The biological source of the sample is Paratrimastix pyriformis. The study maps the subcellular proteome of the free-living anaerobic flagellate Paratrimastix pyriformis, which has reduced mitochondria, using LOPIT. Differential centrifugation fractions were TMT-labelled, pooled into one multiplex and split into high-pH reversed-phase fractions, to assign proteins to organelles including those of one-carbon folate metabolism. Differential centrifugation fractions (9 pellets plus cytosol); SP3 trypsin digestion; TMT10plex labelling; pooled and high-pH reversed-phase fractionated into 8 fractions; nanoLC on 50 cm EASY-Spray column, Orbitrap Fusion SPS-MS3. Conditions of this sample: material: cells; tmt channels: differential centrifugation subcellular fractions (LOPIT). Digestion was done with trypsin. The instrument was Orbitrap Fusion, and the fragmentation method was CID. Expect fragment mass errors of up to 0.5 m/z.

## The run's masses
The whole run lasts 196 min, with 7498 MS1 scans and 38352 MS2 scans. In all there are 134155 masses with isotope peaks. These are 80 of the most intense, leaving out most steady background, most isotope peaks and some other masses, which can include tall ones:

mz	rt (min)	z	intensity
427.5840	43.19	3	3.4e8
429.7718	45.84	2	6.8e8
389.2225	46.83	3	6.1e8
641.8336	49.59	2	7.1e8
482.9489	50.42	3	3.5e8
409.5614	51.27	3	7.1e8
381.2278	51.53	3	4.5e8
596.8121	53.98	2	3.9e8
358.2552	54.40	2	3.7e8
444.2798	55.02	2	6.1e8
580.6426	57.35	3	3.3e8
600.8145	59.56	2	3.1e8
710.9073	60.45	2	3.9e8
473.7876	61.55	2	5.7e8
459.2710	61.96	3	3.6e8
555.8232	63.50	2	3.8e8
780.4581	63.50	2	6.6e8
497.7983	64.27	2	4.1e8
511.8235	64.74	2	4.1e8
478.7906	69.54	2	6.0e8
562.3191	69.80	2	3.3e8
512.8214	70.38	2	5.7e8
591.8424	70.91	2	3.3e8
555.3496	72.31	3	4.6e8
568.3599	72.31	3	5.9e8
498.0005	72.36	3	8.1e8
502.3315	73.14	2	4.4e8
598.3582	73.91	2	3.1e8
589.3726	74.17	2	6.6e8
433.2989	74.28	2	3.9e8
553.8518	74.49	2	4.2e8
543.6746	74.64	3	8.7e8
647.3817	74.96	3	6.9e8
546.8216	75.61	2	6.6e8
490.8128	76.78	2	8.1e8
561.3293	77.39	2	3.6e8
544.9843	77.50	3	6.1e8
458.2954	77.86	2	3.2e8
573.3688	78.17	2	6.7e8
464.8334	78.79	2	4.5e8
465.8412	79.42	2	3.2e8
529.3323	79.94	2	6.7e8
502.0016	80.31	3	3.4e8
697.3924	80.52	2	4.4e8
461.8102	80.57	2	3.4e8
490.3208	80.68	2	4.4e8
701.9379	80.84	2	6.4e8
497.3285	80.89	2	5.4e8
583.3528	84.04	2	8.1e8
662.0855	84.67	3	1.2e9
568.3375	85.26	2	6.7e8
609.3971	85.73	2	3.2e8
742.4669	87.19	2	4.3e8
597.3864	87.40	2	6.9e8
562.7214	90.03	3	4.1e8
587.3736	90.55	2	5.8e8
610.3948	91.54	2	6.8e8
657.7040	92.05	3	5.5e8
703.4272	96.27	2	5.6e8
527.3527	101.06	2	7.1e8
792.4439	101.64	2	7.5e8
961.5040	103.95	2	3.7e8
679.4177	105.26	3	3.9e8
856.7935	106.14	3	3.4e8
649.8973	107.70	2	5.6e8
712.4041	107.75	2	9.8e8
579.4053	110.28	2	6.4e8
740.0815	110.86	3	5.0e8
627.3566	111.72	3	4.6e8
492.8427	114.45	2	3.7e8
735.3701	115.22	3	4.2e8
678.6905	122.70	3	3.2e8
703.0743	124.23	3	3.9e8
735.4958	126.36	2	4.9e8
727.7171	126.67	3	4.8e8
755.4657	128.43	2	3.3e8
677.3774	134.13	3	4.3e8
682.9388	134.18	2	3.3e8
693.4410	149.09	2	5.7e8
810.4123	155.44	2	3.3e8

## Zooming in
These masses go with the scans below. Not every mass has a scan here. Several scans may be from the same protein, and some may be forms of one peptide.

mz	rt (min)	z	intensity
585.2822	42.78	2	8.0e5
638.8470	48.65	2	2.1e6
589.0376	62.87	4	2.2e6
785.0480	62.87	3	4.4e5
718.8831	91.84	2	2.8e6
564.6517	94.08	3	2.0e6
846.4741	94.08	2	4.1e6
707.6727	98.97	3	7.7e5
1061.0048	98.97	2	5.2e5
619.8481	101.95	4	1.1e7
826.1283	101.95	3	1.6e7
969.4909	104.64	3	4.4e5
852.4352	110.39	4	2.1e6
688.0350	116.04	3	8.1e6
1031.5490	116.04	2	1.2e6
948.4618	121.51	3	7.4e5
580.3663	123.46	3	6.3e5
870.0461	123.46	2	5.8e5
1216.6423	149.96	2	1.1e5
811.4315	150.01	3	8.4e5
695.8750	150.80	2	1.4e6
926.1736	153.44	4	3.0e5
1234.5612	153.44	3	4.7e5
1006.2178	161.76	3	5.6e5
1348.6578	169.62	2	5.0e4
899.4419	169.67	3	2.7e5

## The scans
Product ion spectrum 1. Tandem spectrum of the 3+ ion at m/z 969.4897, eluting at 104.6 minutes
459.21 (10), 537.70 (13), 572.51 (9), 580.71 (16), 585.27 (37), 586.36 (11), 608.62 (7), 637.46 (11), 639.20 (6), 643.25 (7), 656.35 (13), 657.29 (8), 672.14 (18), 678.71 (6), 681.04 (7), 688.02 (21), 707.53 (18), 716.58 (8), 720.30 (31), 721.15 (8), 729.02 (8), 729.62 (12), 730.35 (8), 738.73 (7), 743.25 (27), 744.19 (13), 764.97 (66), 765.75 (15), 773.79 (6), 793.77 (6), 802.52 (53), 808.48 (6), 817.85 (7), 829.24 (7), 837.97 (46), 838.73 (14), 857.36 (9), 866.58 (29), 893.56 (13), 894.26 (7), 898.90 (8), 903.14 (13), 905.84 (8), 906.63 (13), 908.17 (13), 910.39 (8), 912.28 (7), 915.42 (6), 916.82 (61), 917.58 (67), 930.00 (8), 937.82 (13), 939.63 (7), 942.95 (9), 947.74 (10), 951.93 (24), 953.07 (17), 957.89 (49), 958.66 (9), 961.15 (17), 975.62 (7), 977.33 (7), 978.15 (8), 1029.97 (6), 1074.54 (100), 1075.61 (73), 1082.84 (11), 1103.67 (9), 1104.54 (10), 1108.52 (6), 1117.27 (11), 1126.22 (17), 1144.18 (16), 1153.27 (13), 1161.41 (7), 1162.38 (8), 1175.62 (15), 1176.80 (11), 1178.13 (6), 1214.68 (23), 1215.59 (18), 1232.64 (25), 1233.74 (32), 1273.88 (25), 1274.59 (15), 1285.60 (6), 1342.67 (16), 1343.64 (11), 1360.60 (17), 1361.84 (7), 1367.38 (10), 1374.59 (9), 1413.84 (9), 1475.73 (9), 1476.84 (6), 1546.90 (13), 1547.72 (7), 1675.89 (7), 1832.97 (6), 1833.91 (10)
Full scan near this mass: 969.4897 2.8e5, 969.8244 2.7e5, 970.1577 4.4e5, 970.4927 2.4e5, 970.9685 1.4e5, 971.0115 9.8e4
Assigned peaks: 585.27: y5 | 656.35: y6 +A | 743.25: y7 +S | 977.33: y9 +AY | 1074.54: y10 +P | 537.70: y10 2+ | 1175.62: y11 +T | 1232.64: y12 +G | 1360.60: y14 +GA | 681.04: y14 2+ | 716.58: y15 2+ +A | 817.85: y17 2+ +TT | 637.46: b9 2+ | 1374.59: b10 +T | 1475.73: b11 +T | 802.52: b13 2+ +AG | 837.97: b14 2+ +A | 866.58: b15 2+ +G | 1832.97: b16 +T | 916.82: b16 2+ | 1082.84: b19 2+ +PAY | 1126.22: b20 2+ +S | 1274.59: b23 2+ +APE | 1214.68: y12-H2O | 1285.60: y13-H2O | 643.25: y13-H2O 2+ | 1342.67: y14-H2O | 808.48: y17-H2O 2+ | 893.56: y19-H2O 2+ | 857.36: b15-H2O 2+ | 586.36: y5 iso1 | 744.19: y7 iso1 | 1075.61: y10 iso1 | 1176.80: y11 iso1 | 1343.64: y14-H2O iso1 | 1476.84: b11 iso1
Top candidate: (+229.16)-LTQC(+57.02)QDQGLTTAGAGTPAYSAPEALR (0.99)
From: Serine/threonine-protein kinase CTR1 (PAPYR_2470, A0ABQ8UR81)

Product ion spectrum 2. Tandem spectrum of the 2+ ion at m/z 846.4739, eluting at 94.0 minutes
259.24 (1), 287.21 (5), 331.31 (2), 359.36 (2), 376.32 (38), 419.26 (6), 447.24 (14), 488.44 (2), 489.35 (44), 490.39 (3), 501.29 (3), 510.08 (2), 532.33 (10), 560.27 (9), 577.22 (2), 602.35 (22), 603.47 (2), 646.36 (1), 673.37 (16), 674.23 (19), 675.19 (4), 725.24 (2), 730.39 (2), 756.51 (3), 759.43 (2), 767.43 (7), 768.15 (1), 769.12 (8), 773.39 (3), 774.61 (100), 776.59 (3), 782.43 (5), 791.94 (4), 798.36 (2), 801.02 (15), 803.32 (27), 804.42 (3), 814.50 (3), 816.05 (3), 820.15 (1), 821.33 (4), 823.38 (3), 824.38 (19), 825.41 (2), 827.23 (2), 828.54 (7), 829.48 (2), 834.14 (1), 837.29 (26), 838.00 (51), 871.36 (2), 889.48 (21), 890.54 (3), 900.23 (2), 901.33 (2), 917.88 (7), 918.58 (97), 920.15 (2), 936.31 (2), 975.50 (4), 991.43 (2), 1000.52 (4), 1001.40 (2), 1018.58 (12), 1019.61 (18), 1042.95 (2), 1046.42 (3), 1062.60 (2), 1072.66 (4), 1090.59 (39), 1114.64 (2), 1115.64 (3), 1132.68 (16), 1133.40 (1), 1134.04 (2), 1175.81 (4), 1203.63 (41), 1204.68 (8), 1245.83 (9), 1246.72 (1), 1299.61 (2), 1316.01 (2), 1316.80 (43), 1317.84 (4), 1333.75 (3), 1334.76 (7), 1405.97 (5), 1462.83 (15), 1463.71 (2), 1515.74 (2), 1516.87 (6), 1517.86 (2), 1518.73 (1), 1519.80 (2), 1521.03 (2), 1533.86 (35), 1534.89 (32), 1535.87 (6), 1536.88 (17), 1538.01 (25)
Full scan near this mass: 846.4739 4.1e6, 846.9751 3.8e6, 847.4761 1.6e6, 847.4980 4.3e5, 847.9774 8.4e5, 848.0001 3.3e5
Assigned peaks: 376.32: y1 +K(+229.16) | 489.35: y2 +L | 602.35: y3 +I | 673.37: y4 +A | 774.61: y5 +T | 889.48: y6 +D | 1018.58: y7 +E | 1132.68: y8 +N | 1245.83: y9 +L | 1405.97: y10 +C(+57.02) | 287.21: b1 +(+229.16)-G | 447.24: b2 +C(+57.02) | 560.27: b3 +L | 674.23: b4 +N | 803.32: b5 +E | 918.58: b6 +D | 1019.61: b7 +T | 1090.59: b8 +A | 1203.63: b9 +I | 1316.80: b10 +L | 756.51: y5-H2O | 1000.52: y7-H2O | 1115.64: y8-NH3 | 901.33: b6-NH3 | 1072.66: b8-H2O | 419.26: a2 | 532.33: a3 | 1062.60: a8 | 837.29: prec-H2O 2+ | 490.39: y2 iso1 | 603.47: y3 iso1 | 675.19: b4 iso1 | 804.42: b5 iso1 | 1204.68: b9 iso1 | 1246.72: y9 iso1 | 1317.84: b10 iso1
Top candidate: (+229.16)-GC(+57.02)LNEDTAILK(+229.16) (0.99)
From: P protein (PAPYR_6543, A0ABQ8UK75)

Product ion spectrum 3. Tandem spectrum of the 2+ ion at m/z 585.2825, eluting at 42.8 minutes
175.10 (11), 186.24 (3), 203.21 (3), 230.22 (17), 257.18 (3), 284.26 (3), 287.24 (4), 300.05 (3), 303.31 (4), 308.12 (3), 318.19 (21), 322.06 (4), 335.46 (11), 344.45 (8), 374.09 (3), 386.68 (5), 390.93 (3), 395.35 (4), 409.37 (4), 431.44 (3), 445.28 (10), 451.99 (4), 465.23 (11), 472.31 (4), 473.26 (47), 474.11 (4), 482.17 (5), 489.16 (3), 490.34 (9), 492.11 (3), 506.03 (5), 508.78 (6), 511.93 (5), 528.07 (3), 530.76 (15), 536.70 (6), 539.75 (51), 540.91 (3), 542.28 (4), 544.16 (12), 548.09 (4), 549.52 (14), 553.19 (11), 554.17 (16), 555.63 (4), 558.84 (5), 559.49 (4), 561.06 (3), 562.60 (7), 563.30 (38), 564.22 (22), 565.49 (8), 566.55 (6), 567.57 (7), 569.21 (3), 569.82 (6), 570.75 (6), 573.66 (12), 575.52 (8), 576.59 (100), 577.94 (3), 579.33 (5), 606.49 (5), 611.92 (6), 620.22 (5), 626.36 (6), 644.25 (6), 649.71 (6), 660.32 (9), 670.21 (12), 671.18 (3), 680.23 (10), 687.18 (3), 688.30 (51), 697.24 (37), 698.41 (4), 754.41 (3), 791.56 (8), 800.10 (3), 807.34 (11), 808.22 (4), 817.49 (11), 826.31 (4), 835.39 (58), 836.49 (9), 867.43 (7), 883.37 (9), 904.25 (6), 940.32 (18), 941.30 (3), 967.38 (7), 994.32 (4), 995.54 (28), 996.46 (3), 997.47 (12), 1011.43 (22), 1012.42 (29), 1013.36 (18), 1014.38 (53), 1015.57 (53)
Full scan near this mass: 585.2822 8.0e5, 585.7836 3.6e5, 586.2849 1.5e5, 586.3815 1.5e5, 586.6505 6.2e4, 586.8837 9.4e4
Assigned peaks: 175.10: y1 +R | 482.17: y3 +FC(+57.02) | 697.24: y5 +NT | 826.31: y6 +E | 883.37: y7 +G | 287.24: b1 +(+229.16)-G | 473.26: b3 +GE | 688.30: b5 +NT | 835.39: b6 +F | 995.54: b7 +C(+57.02) | 318.19: y2-NH3 | 465.23: y3-NH3 | 680.23: y5-NH3 | 569.21: b4-H2O | 445.28: a3 | 660.32: a5 | 576.59: prec-H2O 2+ | 474.11: b3 iso1 | 698.41: y5 iso1 | 836.49: b6 iso1 | 996.46: b7 iso1
Top candidate: (+229.16)-GGENTFC(+57.02)R (0.99)
From: Methylated-DNA--protein-cysteine methyltransferase (PAPYR_3232, A0ABQ8UTA9)

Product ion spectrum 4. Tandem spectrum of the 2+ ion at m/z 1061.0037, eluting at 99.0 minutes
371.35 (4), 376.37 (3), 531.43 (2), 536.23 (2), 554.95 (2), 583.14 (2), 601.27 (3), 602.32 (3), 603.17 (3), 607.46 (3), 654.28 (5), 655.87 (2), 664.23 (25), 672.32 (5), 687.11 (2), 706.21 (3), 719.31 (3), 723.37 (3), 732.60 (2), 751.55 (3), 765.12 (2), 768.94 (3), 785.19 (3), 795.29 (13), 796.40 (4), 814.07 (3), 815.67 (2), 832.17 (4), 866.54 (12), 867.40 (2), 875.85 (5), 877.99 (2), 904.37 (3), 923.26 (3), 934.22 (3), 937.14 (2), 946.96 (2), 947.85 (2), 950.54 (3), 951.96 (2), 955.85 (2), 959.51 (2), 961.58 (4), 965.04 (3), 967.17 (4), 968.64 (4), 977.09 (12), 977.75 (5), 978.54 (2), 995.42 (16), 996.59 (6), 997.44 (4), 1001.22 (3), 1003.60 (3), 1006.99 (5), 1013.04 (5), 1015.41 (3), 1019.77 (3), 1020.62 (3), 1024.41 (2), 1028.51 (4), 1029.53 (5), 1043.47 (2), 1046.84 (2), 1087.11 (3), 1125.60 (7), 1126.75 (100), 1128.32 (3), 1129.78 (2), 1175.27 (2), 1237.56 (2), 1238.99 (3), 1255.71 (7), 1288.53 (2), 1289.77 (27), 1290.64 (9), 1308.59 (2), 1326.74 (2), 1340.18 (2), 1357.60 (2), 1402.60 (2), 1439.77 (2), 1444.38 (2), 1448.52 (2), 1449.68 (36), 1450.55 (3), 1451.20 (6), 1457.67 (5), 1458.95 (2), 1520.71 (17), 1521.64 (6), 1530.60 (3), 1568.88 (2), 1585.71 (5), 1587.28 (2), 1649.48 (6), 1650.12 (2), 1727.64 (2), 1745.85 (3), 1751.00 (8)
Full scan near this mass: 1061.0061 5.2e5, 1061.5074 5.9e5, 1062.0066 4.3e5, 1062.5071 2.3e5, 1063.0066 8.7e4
Assigned peaks: 376.37: y1 +K(+229.16) | 536.23: y2 +C(+57.02) | 607.46: y3 +A | 664.23: y4 +G | 795.29: y5 +M | 866.54: y6 +A | 1029.53: y7 +Y | 1126.75: y8 +P | 1289.77: y9 +Y | 1449.68: y10 +C(+57.02) | 1520.71: y11 +A | 1751.00: y13 +TE | 371.35: b4 | 601.27: b6 +TE | 672.32: b7 +A | 995.42: b9 +C(+57.02)Y | 1255.71: b11 +PY | 1326.74: b12 +A | 1457.67: b13 +M | 1585.71: b15 +GA | 1745.85: b16 +C(+57.02) | 654.28: b7-H2O | 1237.56: b11-H2O | 1439.77: b13-H2O | 796.40: y5 iso1 | 867.40: y6 iso1 | 996.59: b9 iso1 | 1290.64: y9 iso1 | 1450.55: y10 iso1 | 1521.64: y11 iso1
Top candidate: TGIVTEAC(+57.02)YPYAMGAC(+57.02)K(+229.16) (0.99)
From: Cathepsin B (PAPYR_4851, A0ABQ8UJB0)

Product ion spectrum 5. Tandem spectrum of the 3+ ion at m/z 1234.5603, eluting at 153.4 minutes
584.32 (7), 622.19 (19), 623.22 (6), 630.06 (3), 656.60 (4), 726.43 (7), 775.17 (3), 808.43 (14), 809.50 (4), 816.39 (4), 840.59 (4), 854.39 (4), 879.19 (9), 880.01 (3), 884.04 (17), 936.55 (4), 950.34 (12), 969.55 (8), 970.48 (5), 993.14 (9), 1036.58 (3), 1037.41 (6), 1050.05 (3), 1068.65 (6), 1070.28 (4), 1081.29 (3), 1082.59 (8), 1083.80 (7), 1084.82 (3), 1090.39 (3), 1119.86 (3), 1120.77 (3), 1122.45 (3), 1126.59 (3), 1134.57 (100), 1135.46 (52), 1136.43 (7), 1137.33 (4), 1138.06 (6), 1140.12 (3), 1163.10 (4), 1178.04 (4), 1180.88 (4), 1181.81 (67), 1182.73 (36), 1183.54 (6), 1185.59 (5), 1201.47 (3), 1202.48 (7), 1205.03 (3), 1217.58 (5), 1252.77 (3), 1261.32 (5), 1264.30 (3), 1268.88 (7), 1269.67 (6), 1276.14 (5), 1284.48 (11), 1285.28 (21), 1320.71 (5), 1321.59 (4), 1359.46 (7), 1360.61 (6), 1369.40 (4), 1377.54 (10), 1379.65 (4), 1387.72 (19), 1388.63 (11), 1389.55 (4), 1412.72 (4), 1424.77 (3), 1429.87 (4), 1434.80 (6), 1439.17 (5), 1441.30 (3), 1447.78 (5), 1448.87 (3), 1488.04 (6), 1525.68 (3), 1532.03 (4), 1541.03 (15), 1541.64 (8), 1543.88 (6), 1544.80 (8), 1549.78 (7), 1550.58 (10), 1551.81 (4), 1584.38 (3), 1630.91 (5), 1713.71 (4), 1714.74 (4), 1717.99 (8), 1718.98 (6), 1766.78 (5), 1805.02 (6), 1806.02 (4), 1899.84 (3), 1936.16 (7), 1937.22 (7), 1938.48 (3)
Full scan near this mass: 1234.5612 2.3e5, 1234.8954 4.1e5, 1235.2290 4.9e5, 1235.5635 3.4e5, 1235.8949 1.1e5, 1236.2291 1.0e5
Assigned peaks: 622.19: y5 | 808.43: y6 +W | 879.19: y7 +A | 950.34: y8 +A | 1037.41: y9 +S | 1134.57: y10 +P | 1320.71: y11 +W | 1377.54: y12 +G | 1549.78: y14 +N(+0.98)G | 1766.78: y16 +GC(+57.02) | 884.04: y16 2+ | 993.14: y18 2+ +SM | 1036.58: y19 2+ +S | 1217.58: y22 2+ +C(+57.02)DS | 1424.77: y26 2+ | 584.32: b3 +(+229.16)-IQL | 726.43: b5 +AA | 854.39: b6 +Q | 969.55: b7 +D | 1082.59: b8 +L | 1181.81: b9 +V | 1268.88: b10 +S | 1543.88: b12 +C(+57.02)D | 1630.91: b13 +S | 1717.99: b14 +S | 1805.02: b15 +S | 1284.48: b22 2+ | 1541.03: b27 2+ | 1550.58: y29-H2O 2+ | 623.22: y5 iso1 | 809.50: y6 iso1 | 880.01: y7 iso1 | 970.48: b7 iso1 | 1135.46: y10 iso1 | 1182.73: b9 iso1 | 1321.59: y11 iso1 | 1718.98: b14 iso1 | 1806.02: b15 iso1
Top candidate: (+229.16)-IQLAAQDLVSC(+57.02)DSSSMGC(+57.02)N(+0.98)GGWPSAAWSTMQR (0.98)
From: Cathepsin B (PAPYR_4851, A0ABQ8UJB0)

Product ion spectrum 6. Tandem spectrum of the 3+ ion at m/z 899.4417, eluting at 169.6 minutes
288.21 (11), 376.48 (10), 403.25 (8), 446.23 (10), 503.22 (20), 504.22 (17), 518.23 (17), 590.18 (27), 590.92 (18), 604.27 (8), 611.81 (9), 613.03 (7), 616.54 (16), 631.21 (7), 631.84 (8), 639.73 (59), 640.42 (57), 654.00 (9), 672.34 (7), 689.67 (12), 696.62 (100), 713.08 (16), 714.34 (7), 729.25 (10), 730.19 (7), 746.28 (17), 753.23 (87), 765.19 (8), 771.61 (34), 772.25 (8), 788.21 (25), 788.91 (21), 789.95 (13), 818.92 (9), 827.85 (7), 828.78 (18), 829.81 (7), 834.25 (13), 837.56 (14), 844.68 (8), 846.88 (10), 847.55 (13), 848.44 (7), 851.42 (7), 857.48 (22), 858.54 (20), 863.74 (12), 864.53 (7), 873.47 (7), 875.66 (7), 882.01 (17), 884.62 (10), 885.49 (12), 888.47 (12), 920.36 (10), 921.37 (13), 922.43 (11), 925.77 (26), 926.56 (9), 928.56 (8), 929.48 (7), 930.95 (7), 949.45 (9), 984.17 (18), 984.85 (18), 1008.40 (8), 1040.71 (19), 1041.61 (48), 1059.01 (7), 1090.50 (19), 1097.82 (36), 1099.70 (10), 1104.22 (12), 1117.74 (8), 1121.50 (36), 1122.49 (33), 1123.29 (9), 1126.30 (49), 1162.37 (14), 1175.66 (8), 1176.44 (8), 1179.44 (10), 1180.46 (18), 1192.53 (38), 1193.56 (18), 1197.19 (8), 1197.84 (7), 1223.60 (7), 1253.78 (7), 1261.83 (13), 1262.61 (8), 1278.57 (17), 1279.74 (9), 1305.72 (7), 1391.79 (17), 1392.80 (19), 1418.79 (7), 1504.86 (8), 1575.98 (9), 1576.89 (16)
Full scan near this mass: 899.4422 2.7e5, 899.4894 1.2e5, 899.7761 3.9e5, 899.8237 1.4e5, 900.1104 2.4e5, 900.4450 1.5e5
Assigned peaks: 288.21: y2 +LR | 403.25: y3 +D | 518.23: y4 +D | 631.21: y5 +L | 746.28: y6 +D | 847.55: y7 +T | 1121.50: y9 +NC(+57.02) | 1192.53: y10 +A | 1305.72: y11 +L | 1418.79: y12 +I | 1179.44: b7 | 1278.57: b8 +V | 639.73: b8 2+ | 1391.79: b9 +I | 696.62: b9 2+ | 1504.86: b10 +L | 753.23: b10 2+ | 1575.98: b11 +A | 788.91: b11 2+ | 925.77: b13 2+ +NC(+57.02) | 1090.50: b16 2+ +TDL | 1261.83: b19 2+ +DDL | 729.25: y6-NH3 | 848.44: y7 iso1 | 1193.56: y10 iso1 | 1279.74: b8 iso1
Top candidate: (+229.16)-YWDDIQEVILANC(+57.02)TDLDDLR (0.99)
From: ORC1/DEAH AAA+ ATPase domain-containing protein (PAPYR_6595, A0ABQ8UJA0)

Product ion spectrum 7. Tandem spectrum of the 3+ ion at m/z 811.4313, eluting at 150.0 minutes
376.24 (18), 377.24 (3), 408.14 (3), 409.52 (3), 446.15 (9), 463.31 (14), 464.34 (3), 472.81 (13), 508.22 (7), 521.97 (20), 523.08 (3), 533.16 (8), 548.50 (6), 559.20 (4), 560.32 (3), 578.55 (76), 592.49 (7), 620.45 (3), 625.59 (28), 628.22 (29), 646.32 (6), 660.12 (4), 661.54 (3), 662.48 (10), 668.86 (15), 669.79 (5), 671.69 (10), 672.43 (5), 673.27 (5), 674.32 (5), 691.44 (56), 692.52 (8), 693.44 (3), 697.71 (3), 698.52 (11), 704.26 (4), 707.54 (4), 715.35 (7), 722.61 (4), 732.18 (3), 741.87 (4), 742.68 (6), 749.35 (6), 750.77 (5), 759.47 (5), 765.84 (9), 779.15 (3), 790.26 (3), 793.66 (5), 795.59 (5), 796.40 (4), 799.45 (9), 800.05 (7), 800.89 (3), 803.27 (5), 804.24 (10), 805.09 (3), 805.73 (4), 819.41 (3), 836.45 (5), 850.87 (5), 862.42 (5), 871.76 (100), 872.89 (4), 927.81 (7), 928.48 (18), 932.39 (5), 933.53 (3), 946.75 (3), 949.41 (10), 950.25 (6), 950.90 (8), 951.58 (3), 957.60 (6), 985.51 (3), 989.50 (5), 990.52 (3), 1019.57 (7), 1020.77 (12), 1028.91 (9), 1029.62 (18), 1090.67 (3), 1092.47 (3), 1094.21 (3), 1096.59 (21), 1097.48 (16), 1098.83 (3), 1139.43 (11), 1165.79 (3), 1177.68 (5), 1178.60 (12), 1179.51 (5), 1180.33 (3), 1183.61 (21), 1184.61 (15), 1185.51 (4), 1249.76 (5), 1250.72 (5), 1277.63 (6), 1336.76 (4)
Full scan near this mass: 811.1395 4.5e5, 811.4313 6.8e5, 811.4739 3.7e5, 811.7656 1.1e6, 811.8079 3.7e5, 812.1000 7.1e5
Assigned peaks: 376.24: y1 +K(+229.16) | 463.31: y2 +S | 578.55: y3 +D | 691.44: y4 +I | 989.50: y7 +GQI | 1249.76: y9 +PY | 625.59: y9 2+ | 1336.76: y10 +S | 668.86: y10 2+ | 799.45: y12 2+ +LF | 749.35: b4 | 836.45: b5 +S | 949.41: b6 +L | 1096.59: b7 +F | 1183.61: b8 +S | 871.76: b13 2+ | 928.48: b14 2+ +I | 819.41: b5-NH3 | 377.24: y1 iso1 | 464.34: y2 iso1 | 692.52: y4 iso1 | 950.25: b6 iso1 | 990.52: y7 iso1 | 1097.48: b7 iso1 | 1184.61: b8 iso1 | 1250.72: y9 iso1
Top candidate: (+229.16)-ENFESLFSPYGQIIDSK(+229.16) (0.99)
From: RRM domain-containing protein (PAPYR_2046, A0ABQ8UQN3)

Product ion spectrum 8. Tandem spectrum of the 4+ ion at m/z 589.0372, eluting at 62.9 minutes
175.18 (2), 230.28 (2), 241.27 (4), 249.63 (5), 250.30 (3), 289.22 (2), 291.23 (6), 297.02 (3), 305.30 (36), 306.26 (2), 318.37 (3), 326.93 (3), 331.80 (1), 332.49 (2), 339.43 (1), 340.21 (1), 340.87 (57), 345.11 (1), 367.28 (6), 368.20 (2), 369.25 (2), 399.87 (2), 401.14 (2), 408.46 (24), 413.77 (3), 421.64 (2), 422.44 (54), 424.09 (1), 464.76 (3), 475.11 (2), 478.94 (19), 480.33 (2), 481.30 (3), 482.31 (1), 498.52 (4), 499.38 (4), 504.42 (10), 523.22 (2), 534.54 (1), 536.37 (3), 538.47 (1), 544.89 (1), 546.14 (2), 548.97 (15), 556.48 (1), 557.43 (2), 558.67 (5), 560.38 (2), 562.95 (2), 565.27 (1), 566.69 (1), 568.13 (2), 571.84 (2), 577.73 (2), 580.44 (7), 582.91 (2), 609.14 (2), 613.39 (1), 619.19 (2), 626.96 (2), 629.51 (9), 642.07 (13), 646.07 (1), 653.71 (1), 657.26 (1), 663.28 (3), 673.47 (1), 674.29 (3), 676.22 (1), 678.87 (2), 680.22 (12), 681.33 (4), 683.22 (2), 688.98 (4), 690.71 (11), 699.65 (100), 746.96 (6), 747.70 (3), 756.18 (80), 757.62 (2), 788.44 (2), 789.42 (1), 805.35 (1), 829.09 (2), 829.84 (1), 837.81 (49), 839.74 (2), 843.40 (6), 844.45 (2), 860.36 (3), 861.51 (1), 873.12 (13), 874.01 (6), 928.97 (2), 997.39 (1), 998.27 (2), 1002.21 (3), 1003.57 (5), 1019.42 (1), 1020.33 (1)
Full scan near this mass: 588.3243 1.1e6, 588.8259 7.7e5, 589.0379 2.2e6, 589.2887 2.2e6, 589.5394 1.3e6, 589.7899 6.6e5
Assigned peaks: 289.22: y2 +NR | 546.14: y5 +AGE | 674.29: y6 +Q | 860.36: y7 +W | 548.97: y9 2+ +VH | 642.07: y11 2+ +GE | 699.65: y12 2+ +N(+0.98) | 756.18: y13 2+ +L | 504.42: y13 3+ | 837.81: y14 2+ +Y | 873.12: y15 2+ +A | 367.28: b1 +(+229.16)-H | 481.30: b2 +N | 305.30: b3 2+ +Q | 680.22: b4 +A | 340.87: b4 2+ | 422.44: b5 2+ +Y | 478.94: b6 2+ +L | 629.51: b9 2+ +N(+0.98)GE | 401.14: y3-NH3 | 690.71: y12-H2O 2+ or y12-NH3 2+ | 368.20: b1 iso1 | 482.31: b2 iso1 | 681.33: b4 iso1 | 861.51: y7 iso1
Top candidate: (+229.16)-HNQAYLN(+0.98)GEVHWQAGENR (0.95)
From: Cathepsin B (PAPYR_4851, A0ABQ8UJB0)

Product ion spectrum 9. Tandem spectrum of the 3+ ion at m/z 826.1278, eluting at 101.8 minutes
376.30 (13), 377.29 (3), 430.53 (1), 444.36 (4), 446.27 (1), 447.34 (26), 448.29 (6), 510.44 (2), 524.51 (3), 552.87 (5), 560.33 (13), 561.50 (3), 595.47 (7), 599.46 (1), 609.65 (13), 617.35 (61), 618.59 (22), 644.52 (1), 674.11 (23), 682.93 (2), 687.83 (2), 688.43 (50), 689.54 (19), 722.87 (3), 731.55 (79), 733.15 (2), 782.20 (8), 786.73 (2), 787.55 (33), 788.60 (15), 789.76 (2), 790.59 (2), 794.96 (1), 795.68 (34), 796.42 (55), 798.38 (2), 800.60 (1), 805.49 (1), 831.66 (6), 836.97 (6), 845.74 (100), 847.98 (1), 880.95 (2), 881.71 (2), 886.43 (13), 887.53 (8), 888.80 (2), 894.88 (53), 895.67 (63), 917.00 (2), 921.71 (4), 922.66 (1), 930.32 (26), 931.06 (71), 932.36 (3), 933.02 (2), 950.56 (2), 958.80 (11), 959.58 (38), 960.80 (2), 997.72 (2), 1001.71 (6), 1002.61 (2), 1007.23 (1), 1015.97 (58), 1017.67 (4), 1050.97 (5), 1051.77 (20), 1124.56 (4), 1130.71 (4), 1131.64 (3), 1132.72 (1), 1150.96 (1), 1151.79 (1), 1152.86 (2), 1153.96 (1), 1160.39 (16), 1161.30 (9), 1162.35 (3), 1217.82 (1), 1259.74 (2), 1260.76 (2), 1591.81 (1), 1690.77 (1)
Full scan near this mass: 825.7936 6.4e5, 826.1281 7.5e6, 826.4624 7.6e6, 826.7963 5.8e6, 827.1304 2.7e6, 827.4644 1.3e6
Assigned peaks: 376.30: y1 +K(+229.16) | 447.34: y2 +A | 560.33: y3 +L | 617.35: y4 +G | 688.43: y5 +A | 787.55: y6 +V | 1130.71: y9 +DEV | 1259.74: y10 +E | 795.68: y13 2+ +C(+57.02)GI | 524.51: b5 2+ | 552.87: b6 2+ +G | 609.65: b7 2+ +I | 674.11: b8 2+ +E | 731.55: b9 2+ +D | 845.74: b11 2+ +EV | 894.88: b12 2+ +V | 930.32: b13 2+ +A | 958.80: b14 2+ +G | 1015.97: b15 2+ +L | 1050.97: b16 2+ +A | 921.71: b13-H2O 2+ | 377.29: y1 iso1 | 448.29: y2 iso1 | 561.50: y3 iso1 | 689.54: y5 iso1 | 788.60: y6 iso1 | 1131.64: y9 iso1 | 1260.76: y10 iso1
Top candidate: (+229.16)-GK(+229.16)NEC(+57.02)GIEDEVVAGLAK(+229.16) (0.99)
From: Cathepsin B (PAPYR_4851, A0ABQ8UJB0)

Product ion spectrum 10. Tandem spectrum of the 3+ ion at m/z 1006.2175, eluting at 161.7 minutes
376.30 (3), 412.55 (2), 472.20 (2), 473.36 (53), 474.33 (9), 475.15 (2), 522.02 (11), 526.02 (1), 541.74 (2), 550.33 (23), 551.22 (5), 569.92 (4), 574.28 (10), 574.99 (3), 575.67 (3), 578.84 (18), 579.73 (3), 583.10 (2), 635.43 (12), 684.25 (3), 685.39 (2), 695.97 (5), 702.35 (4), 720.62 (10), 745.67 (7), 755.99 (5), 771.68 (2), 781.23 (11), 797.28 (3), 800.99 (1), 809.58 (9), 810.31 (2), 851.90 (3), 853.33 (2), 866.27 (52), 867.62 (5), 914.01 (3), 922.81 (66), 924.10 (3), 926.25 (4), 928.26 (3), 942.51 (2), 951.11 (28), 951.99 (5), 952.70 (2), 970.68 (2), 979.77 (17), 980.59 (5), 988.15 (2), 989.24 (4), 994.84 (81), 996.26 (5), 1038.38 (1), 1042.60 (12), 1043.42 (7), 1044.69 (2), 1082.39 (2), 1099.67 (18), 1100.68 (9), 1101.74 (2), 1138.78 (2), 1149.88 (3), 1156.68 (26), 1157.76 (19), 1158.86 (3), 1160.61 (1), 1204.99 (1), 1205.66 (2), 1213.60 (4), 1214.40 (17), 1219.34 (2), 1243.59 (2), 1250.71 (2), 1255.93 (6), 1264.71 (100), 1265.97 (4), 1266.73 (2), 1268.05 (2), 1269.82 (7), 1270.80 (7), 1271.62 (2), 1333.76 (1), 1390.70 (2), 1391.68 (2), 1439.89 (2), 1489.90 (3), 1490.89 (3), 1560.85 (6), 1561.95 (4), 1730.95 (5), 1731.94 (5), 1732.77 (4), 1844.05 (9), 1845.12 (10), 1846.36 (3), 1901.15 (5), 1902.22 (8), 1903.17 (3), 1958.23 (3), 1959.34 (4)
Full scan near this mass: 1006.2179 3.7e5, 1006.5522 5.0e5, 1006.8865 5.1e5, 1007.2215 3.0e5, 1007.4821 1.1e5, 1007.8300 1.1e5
Assigned peaks: 376.30: y1 +K(+229.16) | 473.36: y2 +P | 574.28: y3 +T | 809.58: y12 2+ | 1730.95: y13 +L | 866.27: y13 2+ | 1844.05: y14 +L | 922.81: y14 2+ | 1042.60: b5-NH3 | 474.33: y2 iso1 | 1043.42: b5-NH3 iso1 | 1731.94: y13 iso1 | 1845.12: y14 iso1
Top candidate: (+229.16)-QMGRK(+229.16)LLLDDDDTEPQQTPK(+229.16) selected as M+1 (0.85) or none of these (0.15)
From: Glycogen synthase kinase-3 beta (PAPYR_8683, A0ABQ8UA18)

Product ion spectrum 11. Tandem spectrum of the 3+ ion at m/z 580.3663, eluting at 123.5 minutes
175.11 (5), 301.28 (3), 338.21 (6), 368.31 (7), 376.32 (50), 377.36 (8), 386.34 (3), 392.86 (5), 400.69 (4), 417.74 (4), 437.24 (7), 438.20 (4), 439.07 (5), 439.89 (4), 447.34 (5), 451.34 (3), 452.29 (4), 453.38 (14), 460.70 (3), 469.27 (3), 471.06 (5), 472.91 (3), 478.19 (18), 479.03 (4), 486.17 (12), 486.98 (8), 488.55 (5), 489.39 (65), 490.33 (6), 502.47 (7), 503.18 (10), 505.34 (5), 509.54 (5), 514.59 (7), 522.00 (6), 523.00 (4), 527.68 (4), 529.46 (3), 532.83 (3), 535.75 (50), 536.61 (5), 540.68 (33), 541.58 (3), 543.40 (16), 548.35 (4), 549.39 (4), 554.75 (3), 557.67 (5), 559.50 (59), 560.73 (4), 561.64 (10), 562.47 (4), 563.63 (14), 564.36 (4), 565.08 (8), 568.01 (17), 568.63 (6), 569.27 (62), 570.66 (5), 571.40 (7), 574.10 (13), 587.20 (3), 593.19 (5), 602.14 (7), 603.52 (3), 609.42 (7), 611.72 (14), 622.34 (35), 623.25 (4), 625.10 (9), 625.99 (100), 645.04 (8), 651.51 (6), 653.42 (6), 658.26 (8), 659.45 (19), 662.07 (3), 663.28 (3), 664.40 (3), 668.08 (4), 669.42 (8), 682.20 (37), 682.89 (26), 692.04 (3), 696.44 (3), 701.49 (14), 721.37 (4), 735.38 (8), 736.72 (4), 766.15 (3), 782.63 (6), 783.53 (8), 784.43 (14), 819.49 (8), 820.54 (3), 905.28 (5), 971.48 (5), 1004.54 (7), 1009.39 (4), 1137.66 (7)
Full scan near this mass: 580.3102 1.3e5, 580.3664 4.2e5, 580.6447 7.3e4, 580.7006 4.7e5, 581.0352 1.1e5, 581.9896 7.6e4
Assigned peaks: 376.32: y1 +K(+229.16) | 489.39: y2 +L | 659.45: y4 +GI | 478.19: y7 2+ +PQA | 535.75: y8 2+ +D | 669.42: b4 | 784.43: b5 +D | 540.68: b8 2+ +PQA | 1137.66: b9 +G | 569.27: b9 2+ | 625.99: b10 2+ +I | 682.20: b11 2+ +L | 377.36: y1 iso1 | 490.33: y2 iso1
Top candidate: (+229.16)-NLLVDPQAGILK(+229.16) (0.98)
From: Glycogen synthase kinase-3 beta (PAPYR_8683, A0ABQ8UA18)

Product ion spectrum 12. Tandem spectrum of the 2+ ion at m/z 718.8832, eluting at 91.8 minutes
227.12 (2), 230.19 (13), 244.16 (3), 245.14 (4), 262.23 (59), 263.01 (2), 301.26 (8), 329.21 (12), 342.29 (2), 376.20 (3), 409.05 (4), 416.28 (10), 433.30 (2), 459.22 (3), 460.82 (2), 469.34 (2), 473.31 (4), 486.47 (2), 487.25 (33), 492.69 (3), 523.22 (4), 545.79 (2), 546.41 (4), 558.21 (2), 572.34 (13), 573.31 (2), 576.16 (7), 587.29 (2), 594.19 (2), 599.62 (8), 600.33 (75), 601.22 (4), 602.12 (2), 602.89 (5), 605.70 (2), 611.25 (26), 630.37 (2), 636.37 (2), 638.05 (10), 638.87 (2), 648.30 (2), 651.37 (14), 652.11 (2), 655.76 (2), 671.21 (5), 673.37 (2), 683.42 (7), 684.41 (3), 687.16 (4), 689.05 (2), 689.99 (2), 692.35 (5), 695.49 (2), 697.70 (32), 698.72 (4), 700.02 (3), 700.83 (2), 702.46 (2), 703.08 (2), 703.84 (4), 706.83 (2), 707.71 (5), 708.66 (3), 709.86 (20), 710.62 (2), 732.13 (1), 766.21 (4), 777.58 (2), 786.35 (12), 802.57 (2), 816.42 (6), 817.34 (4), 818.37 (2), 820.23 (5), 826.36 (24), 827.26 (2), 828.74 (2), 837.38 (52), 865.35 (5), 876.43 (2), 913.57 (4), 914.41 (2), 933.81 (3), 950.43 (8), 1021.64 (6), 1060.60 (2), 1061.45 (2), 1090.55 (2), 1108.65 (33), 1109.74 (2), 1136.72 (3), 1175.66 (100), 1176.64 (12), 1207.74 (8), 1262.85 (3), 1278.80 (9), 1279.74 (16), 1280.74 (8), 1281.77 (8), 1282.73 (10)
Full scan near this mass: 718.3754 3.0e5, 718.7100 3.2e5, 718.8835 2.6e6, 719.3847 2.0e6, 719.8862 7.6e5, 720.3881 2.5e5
Assigned peaks: 262.23: y2 +SR | 611.25: y5 +SFD | 837.38: y7 +PE | 950.43: y8 +I | 1021.64: y9 +A | 1108.65: y10 +S | 329.21: b1 +(+229.16)-V | 416.28: b2 +S | 487.25: b3 +A | 600.33: b4 +I | 697.70: b5 +P | 826.36: b6 +E | 913.57: b7 +S | 1060.60: b8 +F | 1175.66: b9 +D | 1262.85: b10 +S | 244.16: y2-H2O | 245.14: y2-NH3 | 301.26: a1 | 459.22: a3 | 572.34: a4 | 709.86: prec-H2O 2+ | 601.22: b4 iso1 | 698.72: b5 iso1 | 827.26: b6 iso1 | 914.41: b7 iso1 | 1109.74: y10 iso1 | 1176.64: b9 iso1
Top candidate: (+229.16)-VSAIPESFDSR (0.99)
From: Cathepsin B (PAPYR_4851, A0ABQ8UJB0)

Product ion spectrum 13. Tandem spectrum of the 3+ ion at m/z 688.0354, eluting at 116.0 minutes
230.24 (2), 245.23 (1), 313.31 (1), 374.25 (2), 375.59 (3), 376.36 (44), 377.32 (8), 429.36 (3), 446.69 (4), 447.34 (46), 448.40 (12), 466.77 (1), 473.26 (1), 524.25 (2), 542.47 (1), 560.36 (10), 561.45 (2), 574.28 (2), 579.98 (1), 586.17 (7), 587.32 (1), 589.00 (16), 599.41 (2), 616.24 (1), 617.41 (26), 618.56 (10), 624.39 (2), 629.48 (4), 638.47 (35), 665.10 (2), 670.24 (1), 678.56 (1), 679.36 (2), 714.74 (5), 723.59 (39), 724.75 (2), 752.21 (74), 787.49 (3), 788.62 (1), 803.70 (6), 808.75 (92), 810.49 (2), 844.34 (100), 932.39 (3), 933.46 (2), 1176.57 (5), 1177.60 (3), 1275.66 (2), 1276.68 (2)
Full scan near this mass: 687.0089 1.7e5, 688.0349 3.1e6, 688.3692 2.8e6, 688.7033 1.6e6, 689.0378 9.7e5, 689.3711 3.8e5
Compared with scan 9, this peptide measures about 414.28 Da lighter. Recurring here: scan 9's y1, y2, y3, y4 and y6. Shifted by that mass, divided by the ion's charge: that scan's b11 2+ to 638.47 (b9 2+ here), b13 2+ to 723.59 (b11 2+ here), b15 2+ to 808.75 (b13 2+ here).
Assigned peaks: 376.36: y1 +K(+229.16) | 447.34: y2 +A | 560.36: y3 +L | 617.41: y4 +G | 787.49: y6 +VA | 473.26: b2 +(+229.16)-NE | 932.39: b6 | 1176.57: b8 +DE | 589.00: b8 2+ | 1275.66: b9 +V | 638.47: b9 2+ | 723.59: b11 2+ +VA | 752.21: b12 2+ +G | 808.75: b13 2+ +L | 844.34: b14 2+ +A | 429.36: y2-H2O | 599.41: y4-H2O | 629.48: b9-H2O 2+ | 377.32: y1 iso1 | 448.40: y2 iso1 | 561.45: y3 iso1 | 618.56: y4 iso1 | 788.62: y6 iso1 | 933.46: b6 iso1 | 1177.60: b8 iso1
Top candidate: (+229.16)-NEC(+57.02)GIEDEVVAGLAK(+229.16) (0.99)
From: Cathepsin B (PAPYR_4851, A0ABQ8UJB0)

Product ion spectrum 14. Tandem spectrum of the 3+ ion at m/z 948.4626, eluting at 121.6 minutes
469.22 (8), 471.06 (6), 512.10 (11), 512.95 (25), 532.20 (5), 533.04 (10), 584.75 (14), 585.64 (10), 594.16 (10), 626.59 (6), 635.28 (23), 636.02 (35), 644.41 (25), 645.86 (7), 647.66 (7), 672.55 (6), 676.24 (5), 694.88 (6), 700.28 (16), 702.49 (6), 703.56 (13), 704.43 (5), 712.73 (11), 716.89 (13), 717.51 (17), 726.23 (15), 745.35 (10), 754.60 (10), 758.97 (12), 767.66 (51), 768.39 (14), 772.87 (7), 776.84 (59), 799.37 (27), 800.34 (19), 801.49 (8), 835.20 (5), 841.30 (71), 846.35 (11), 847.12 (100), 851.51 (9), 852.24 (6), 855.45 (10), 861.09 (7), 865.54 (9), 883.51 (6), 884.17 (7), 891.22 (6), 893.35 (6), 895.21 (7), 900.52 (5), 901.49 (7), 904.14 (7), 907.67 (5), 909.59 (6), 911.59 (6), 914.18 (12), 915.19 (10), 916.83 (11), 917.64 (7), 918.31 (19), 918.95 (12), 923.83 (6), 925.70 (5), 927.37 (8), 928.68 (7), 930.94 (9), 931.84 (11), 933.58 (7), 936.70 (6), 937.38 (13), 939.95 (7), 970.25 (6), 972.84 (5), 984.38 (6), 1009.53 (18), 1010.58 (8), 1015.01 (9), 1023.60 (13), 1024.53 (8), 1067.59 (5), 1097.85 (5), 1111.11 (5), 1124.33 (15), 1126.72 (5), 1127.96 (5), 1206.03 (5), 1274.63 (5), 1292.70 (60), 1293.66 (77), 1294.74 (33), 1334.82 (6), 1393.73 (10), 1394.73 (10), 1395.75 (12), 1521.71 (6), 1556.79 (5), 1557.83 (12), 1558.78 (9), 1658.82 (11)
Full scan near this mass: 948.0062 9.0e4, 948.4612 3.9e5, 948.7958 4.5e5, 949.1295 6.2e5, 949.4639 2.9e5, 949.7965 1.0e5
Assigned peaks: 1009.53: y8 | 1124.33: y9 +D | 1292.70: y11 +PA | 1393.73: y12 +T | 1556.79: y13 +Y | 700.28: b5 | 799.37: b6 +V | 1023.60: b8 +HS | 644.41: b10 2+ +YT | 726.23: b11 2+ +Y | 776.84: b12 2+ +T | 1274.63: y11-H2O | 716.89: b11-H2O 2+ | 767.66: b12-H2O 2+ | 851.51: b14-H2O 2+ | 918.31: b15 2+ or b7-H2O | 1010.58: y8 iso1 | 1024.53: b8 iso1 | 1394.73: y12 iso1
Top candidate: (+229.16)-GMNPAVHSYTYTPADMQVTDIFR (0.99)
From: Sphingomyelin phosphodiesterase (PAPYR_5773, A0ABQ8UMJ5)

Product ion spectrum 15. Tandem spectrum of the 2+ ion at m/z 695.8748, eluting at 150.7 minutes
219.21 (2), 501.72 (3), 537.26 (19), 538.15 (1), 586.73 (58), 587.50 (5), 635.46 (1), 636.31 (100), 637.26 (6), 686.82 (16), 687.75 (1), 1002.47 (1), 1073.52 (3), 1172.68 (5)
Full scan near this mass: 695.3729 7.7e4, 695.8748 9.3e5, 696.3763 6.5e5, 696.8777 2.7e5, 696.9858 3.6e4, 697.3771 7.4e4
Assigned peaks: 219.21: y2 +VT | 1002.47: b7 | 1073.52: b8 +A | 1172.68: b9 +V | 686.82: prec-H2O 2+
Top candidate: (+229.16)-ADWASLEAVVT (0.90)
From: P protein (PAPYR_6543, A0ABQ8UK75)

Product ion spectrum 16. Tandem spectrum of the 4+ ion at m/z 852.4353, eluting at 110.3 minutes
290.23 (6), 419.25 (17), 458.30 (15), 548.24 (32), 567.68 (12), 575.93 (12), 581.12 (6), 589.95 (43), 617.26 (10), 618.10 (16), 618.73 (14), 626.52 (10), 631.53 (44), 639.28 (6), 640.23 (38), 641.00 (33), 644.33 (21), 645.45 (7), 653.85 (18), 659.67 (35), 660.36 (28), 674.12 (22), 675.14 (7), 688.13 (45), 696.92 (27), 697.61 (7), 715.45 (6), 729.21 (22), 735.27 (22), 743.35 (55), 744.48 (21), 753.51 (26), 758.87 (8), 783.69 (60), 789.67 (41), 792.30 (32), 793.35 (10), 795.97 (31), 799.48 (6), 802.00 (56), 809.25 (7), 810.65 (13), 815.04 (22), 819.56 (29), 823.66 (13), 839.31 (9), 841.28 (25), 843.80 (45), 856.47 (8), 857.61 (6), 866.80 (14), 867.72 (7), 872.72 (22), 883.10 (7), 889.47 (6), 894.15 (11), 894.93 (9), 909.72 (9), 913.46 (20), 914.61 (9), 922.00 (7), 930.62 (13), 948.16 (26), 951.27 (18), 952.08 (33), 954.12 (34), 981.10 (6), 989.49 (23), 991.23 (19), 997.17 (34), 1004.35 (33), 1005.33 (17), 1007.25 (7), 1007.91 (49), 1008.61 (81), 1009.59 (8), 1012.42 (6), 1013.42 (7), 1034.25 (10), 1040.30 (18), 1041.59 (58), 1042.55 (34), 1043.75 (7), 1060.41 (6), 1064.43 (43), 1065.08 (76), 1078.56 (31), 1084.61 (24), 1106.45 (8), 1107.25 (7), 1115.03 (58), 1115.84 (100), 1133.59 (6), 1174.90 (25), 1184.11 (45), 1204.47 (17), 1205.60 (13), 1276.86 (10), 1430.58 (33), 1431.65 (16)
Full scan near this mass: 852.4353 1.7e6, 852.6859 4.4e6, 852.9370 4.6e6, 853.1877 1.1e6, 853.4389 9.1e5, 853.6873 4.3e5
Assigned peaks: 290.23: y2 +RD | 419.25: y3 +E | 548.24: y4 +E | 792.30: y6 +ED | 1004.35: y8 +PD | 1133.59: y9 +E | 1204.47: y10 +A | 951.27: y14 2+ | 1007.91: y15 2+ +I | 1064.43: y16 2+ +I | 1115.03: y17 2+ +T | 789.67: y18 3+ +H | 922.00: y22 3+ | 458.30: b2 +(+229.16)-VE | 644.33: b3 +W | 743.35: b4 +V | 856.47: b5 +L | 913.46: b6 +G | 1041.59: b7 +Q | 589.95: b8 2+ +H | 696.92: b10 2+ +TI | 753.51: b11 2+ +I | 810.65: b12 2+ +N | 989.49: b13 2+ +K(+229.16) | 735.27: b15 3+ +PE | 758.87: b16 3+ +A | 872.72: b19 3+ +EPD | 954.12: b21 3+ +ED | 997.17: b22 3+ +E | 715.45: a4 | 1430.58: y12 or b21 2+ | 645.45: b3 iso1 | 744.48: b4 iso1 | 793.35: y6 iso1 | 914.61: b6 iso1 | 1005.33: y8 iso1 | 1042.55: b7 iso1 | 1205.60: y10 iso1
Top candidate: (+229.16)-VEWVLGQHTIINK(+229.16)PEAEPDEDEERD (0.99)
From: Thioredoxin domain (PAPYR_7167, A0ABQ8UDM0)

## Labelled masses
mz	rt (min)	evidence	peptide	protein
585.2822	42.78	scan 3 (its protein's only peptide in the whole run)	(+229.16)-GGENTFC(+57.02)R	Methylated-DNA--protein-cysteine methyltransferase (A0ABQ8UTA9) (rests on one peptide)
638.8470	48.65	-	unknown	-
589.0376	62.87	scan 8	(+229.16)-HNQAYLN(+0.98)GEVHWQAGENR	Cathepsin B (A0ABQ8UJB0)
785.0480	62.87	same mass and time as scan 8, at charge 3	(+229.16)-HNQAYLN(+0.98)GEVHWQAGENR	Cathepsin B (A0ABQ8UJB0)
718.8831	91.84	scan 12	(+229.16)-VSAIPESFDSR	Cathepsin B (A0ABQ8UJB0)
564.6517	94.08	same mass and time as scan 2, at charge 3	(+229.16)-GC(+57.02)LNEDTAILK(+229.16)	P protein (A0ABQ8UK75)
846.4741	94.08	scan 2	(+229.16)-GC(+57.02)LNEDTAILK(+229.16)	P protein (A0ABQ8UK75)
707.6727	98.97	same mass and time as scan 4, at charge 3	TGIVTEAC(+57.02)YPYAMGAC(+57.02)K(+229.16)	Cathepsin B (A0ABQ8UJB0)
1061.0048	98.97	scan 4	TGIVTEAC(+57.02)YPYAMGAC(+57.02)K(+229.16)	Cathepsin B (A0ABQ8UJB0)
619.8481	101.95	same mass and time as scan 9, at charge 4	(+229.16)-GK(+229.16)NEC(+57.02)GIEDEVVAGLAK(+229.16)	Cathepsin B (A0ABQ8UJB0)
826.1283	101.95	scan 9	(+229.16)-GK(+229.16)NEC(+57.02)GIEDEVVAGLAK(+229.16)	Cathepsin B (A0ABQ8UJB0)
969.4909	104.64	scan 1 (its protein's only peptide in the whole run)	(+229.16)-LTQC(+57.02)QDQGLTTAGAGTPAYSAPEALR	Serine/threonine-protein kinase CTR1 (A0ABQ8UR81) (rests on one peptide)
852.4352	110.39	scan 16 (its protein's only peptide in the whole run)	(+229.16)-VEWVLGQHTIINK(+229.16)PEAEPDEDEERD	Thioredoxin domain (A0ABQ8UDM0) (rests on one peptide)
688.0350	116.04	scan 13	(+229.16)-NEC(+57.02)GIEDEVVAGLAK(+229.16)	Cathepsin B (A0ABQ8UJB0)
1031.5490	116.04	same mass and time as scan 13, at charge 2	(+229.16)-NEC(+57.02)GIEDEVVAGLAK(+229.16)	Cathepsin B (A0ABQ8UJB0)
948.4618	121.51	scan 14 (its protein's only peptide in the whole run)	(+229.16)-GMNPAVHSYTYTPADMQVTDIFR	Sphingomyelin phosphodiesterase (A0ABQ8UMJ5) (rests on one peptide)
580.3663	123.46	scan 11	(+229.16)-NLLVDPQAGILK(+229.16)	Glycogen synthase kinase-3 beta (A0ABQ8UA18)
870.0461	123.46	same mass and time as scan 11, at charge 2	(+229.16)-NLLVDPQAGILK(+229.16)	Glycogen synthase kinase-3 beta (A0ABQ8UA18)
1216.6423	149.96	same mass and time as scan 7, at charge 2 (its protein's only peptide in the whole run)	(+229.16)-ENFESLFSPYGQIIDSK(+229.16)	RRM domain-containing protein (A0ABQ8UQN3) (rests on one peptide)
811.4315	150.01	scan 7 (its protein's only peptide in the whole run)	(+229.16)-ENFESLFSPYGQIIDSK(+229.16)	RRM domain-containing protein (A0ABQ8UQN3) (rests on one peptide)
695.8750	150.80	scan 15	(+229.16)-ADWASLEAVVT	P protein (A0ABQ8UK75)
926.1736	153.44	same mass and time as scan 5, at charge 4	(+229.16)-IQLAAQDLVSC(+57.02)DSSSMGC(+57.02)N(+0.98)GGWPSAAWSTMQR	Cathepsin B (A0ABQ8UJB0)
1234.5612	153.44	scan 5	(+229.16)-IQLAAQDLVSC(+57.02)DSSSMGC(+57.02)N(+0.98)GGWPSAAWSTMQR	Cathepsin B (A0ABQ8UJB0)
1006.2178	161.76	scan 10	(+229.16)-QMGRK(+229.16)LLLDDDDTEPQQTPK(+229.16) selected as M+1	Glycogen synthase kinase-3 beta (A0ABQ8UA18)
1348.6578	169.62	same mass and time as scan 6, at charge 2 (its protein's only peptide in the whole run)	(+229.16)-YWDDIQEVILANC(+57.02)TDLDDLR	ORC1/DEAH AAA+ ATPase domain-containing protein (A0ABQ8UJA0) (rests on one peptide)
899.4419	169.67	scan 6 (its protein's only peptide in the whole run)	(+229.16)-YWDDIQEVILANC(+57.02)TDLDDLR	ORC1/DEAH AAA+ ATPase domain-containing protein (A0ABQ8UJA0) (rests on one peptide)

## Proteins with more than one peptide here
- Scans 2 and 15: 2 peptides of P protein (PAPYR_6543, A0ABQ8UK75). These scans cover residues 30-40 and 46-56 of its 681 residues.
- Scans 4, 5, 8, 9, 12 and 13: 6 peptides of Cathepsin B (PAPYR_4851, A0ABQ8UJB0). These scans cover residues 23-40, 70-80, 125-173 and 291-307 of its 308 residues.
- Scans 10 and 11: 2 peptides of Glycogen synthase kinase-3 beta (PAPYR_8683, A0ABQ8UA18). These scans cover residues 202-213 and 2226-2245 of its 2411 residues.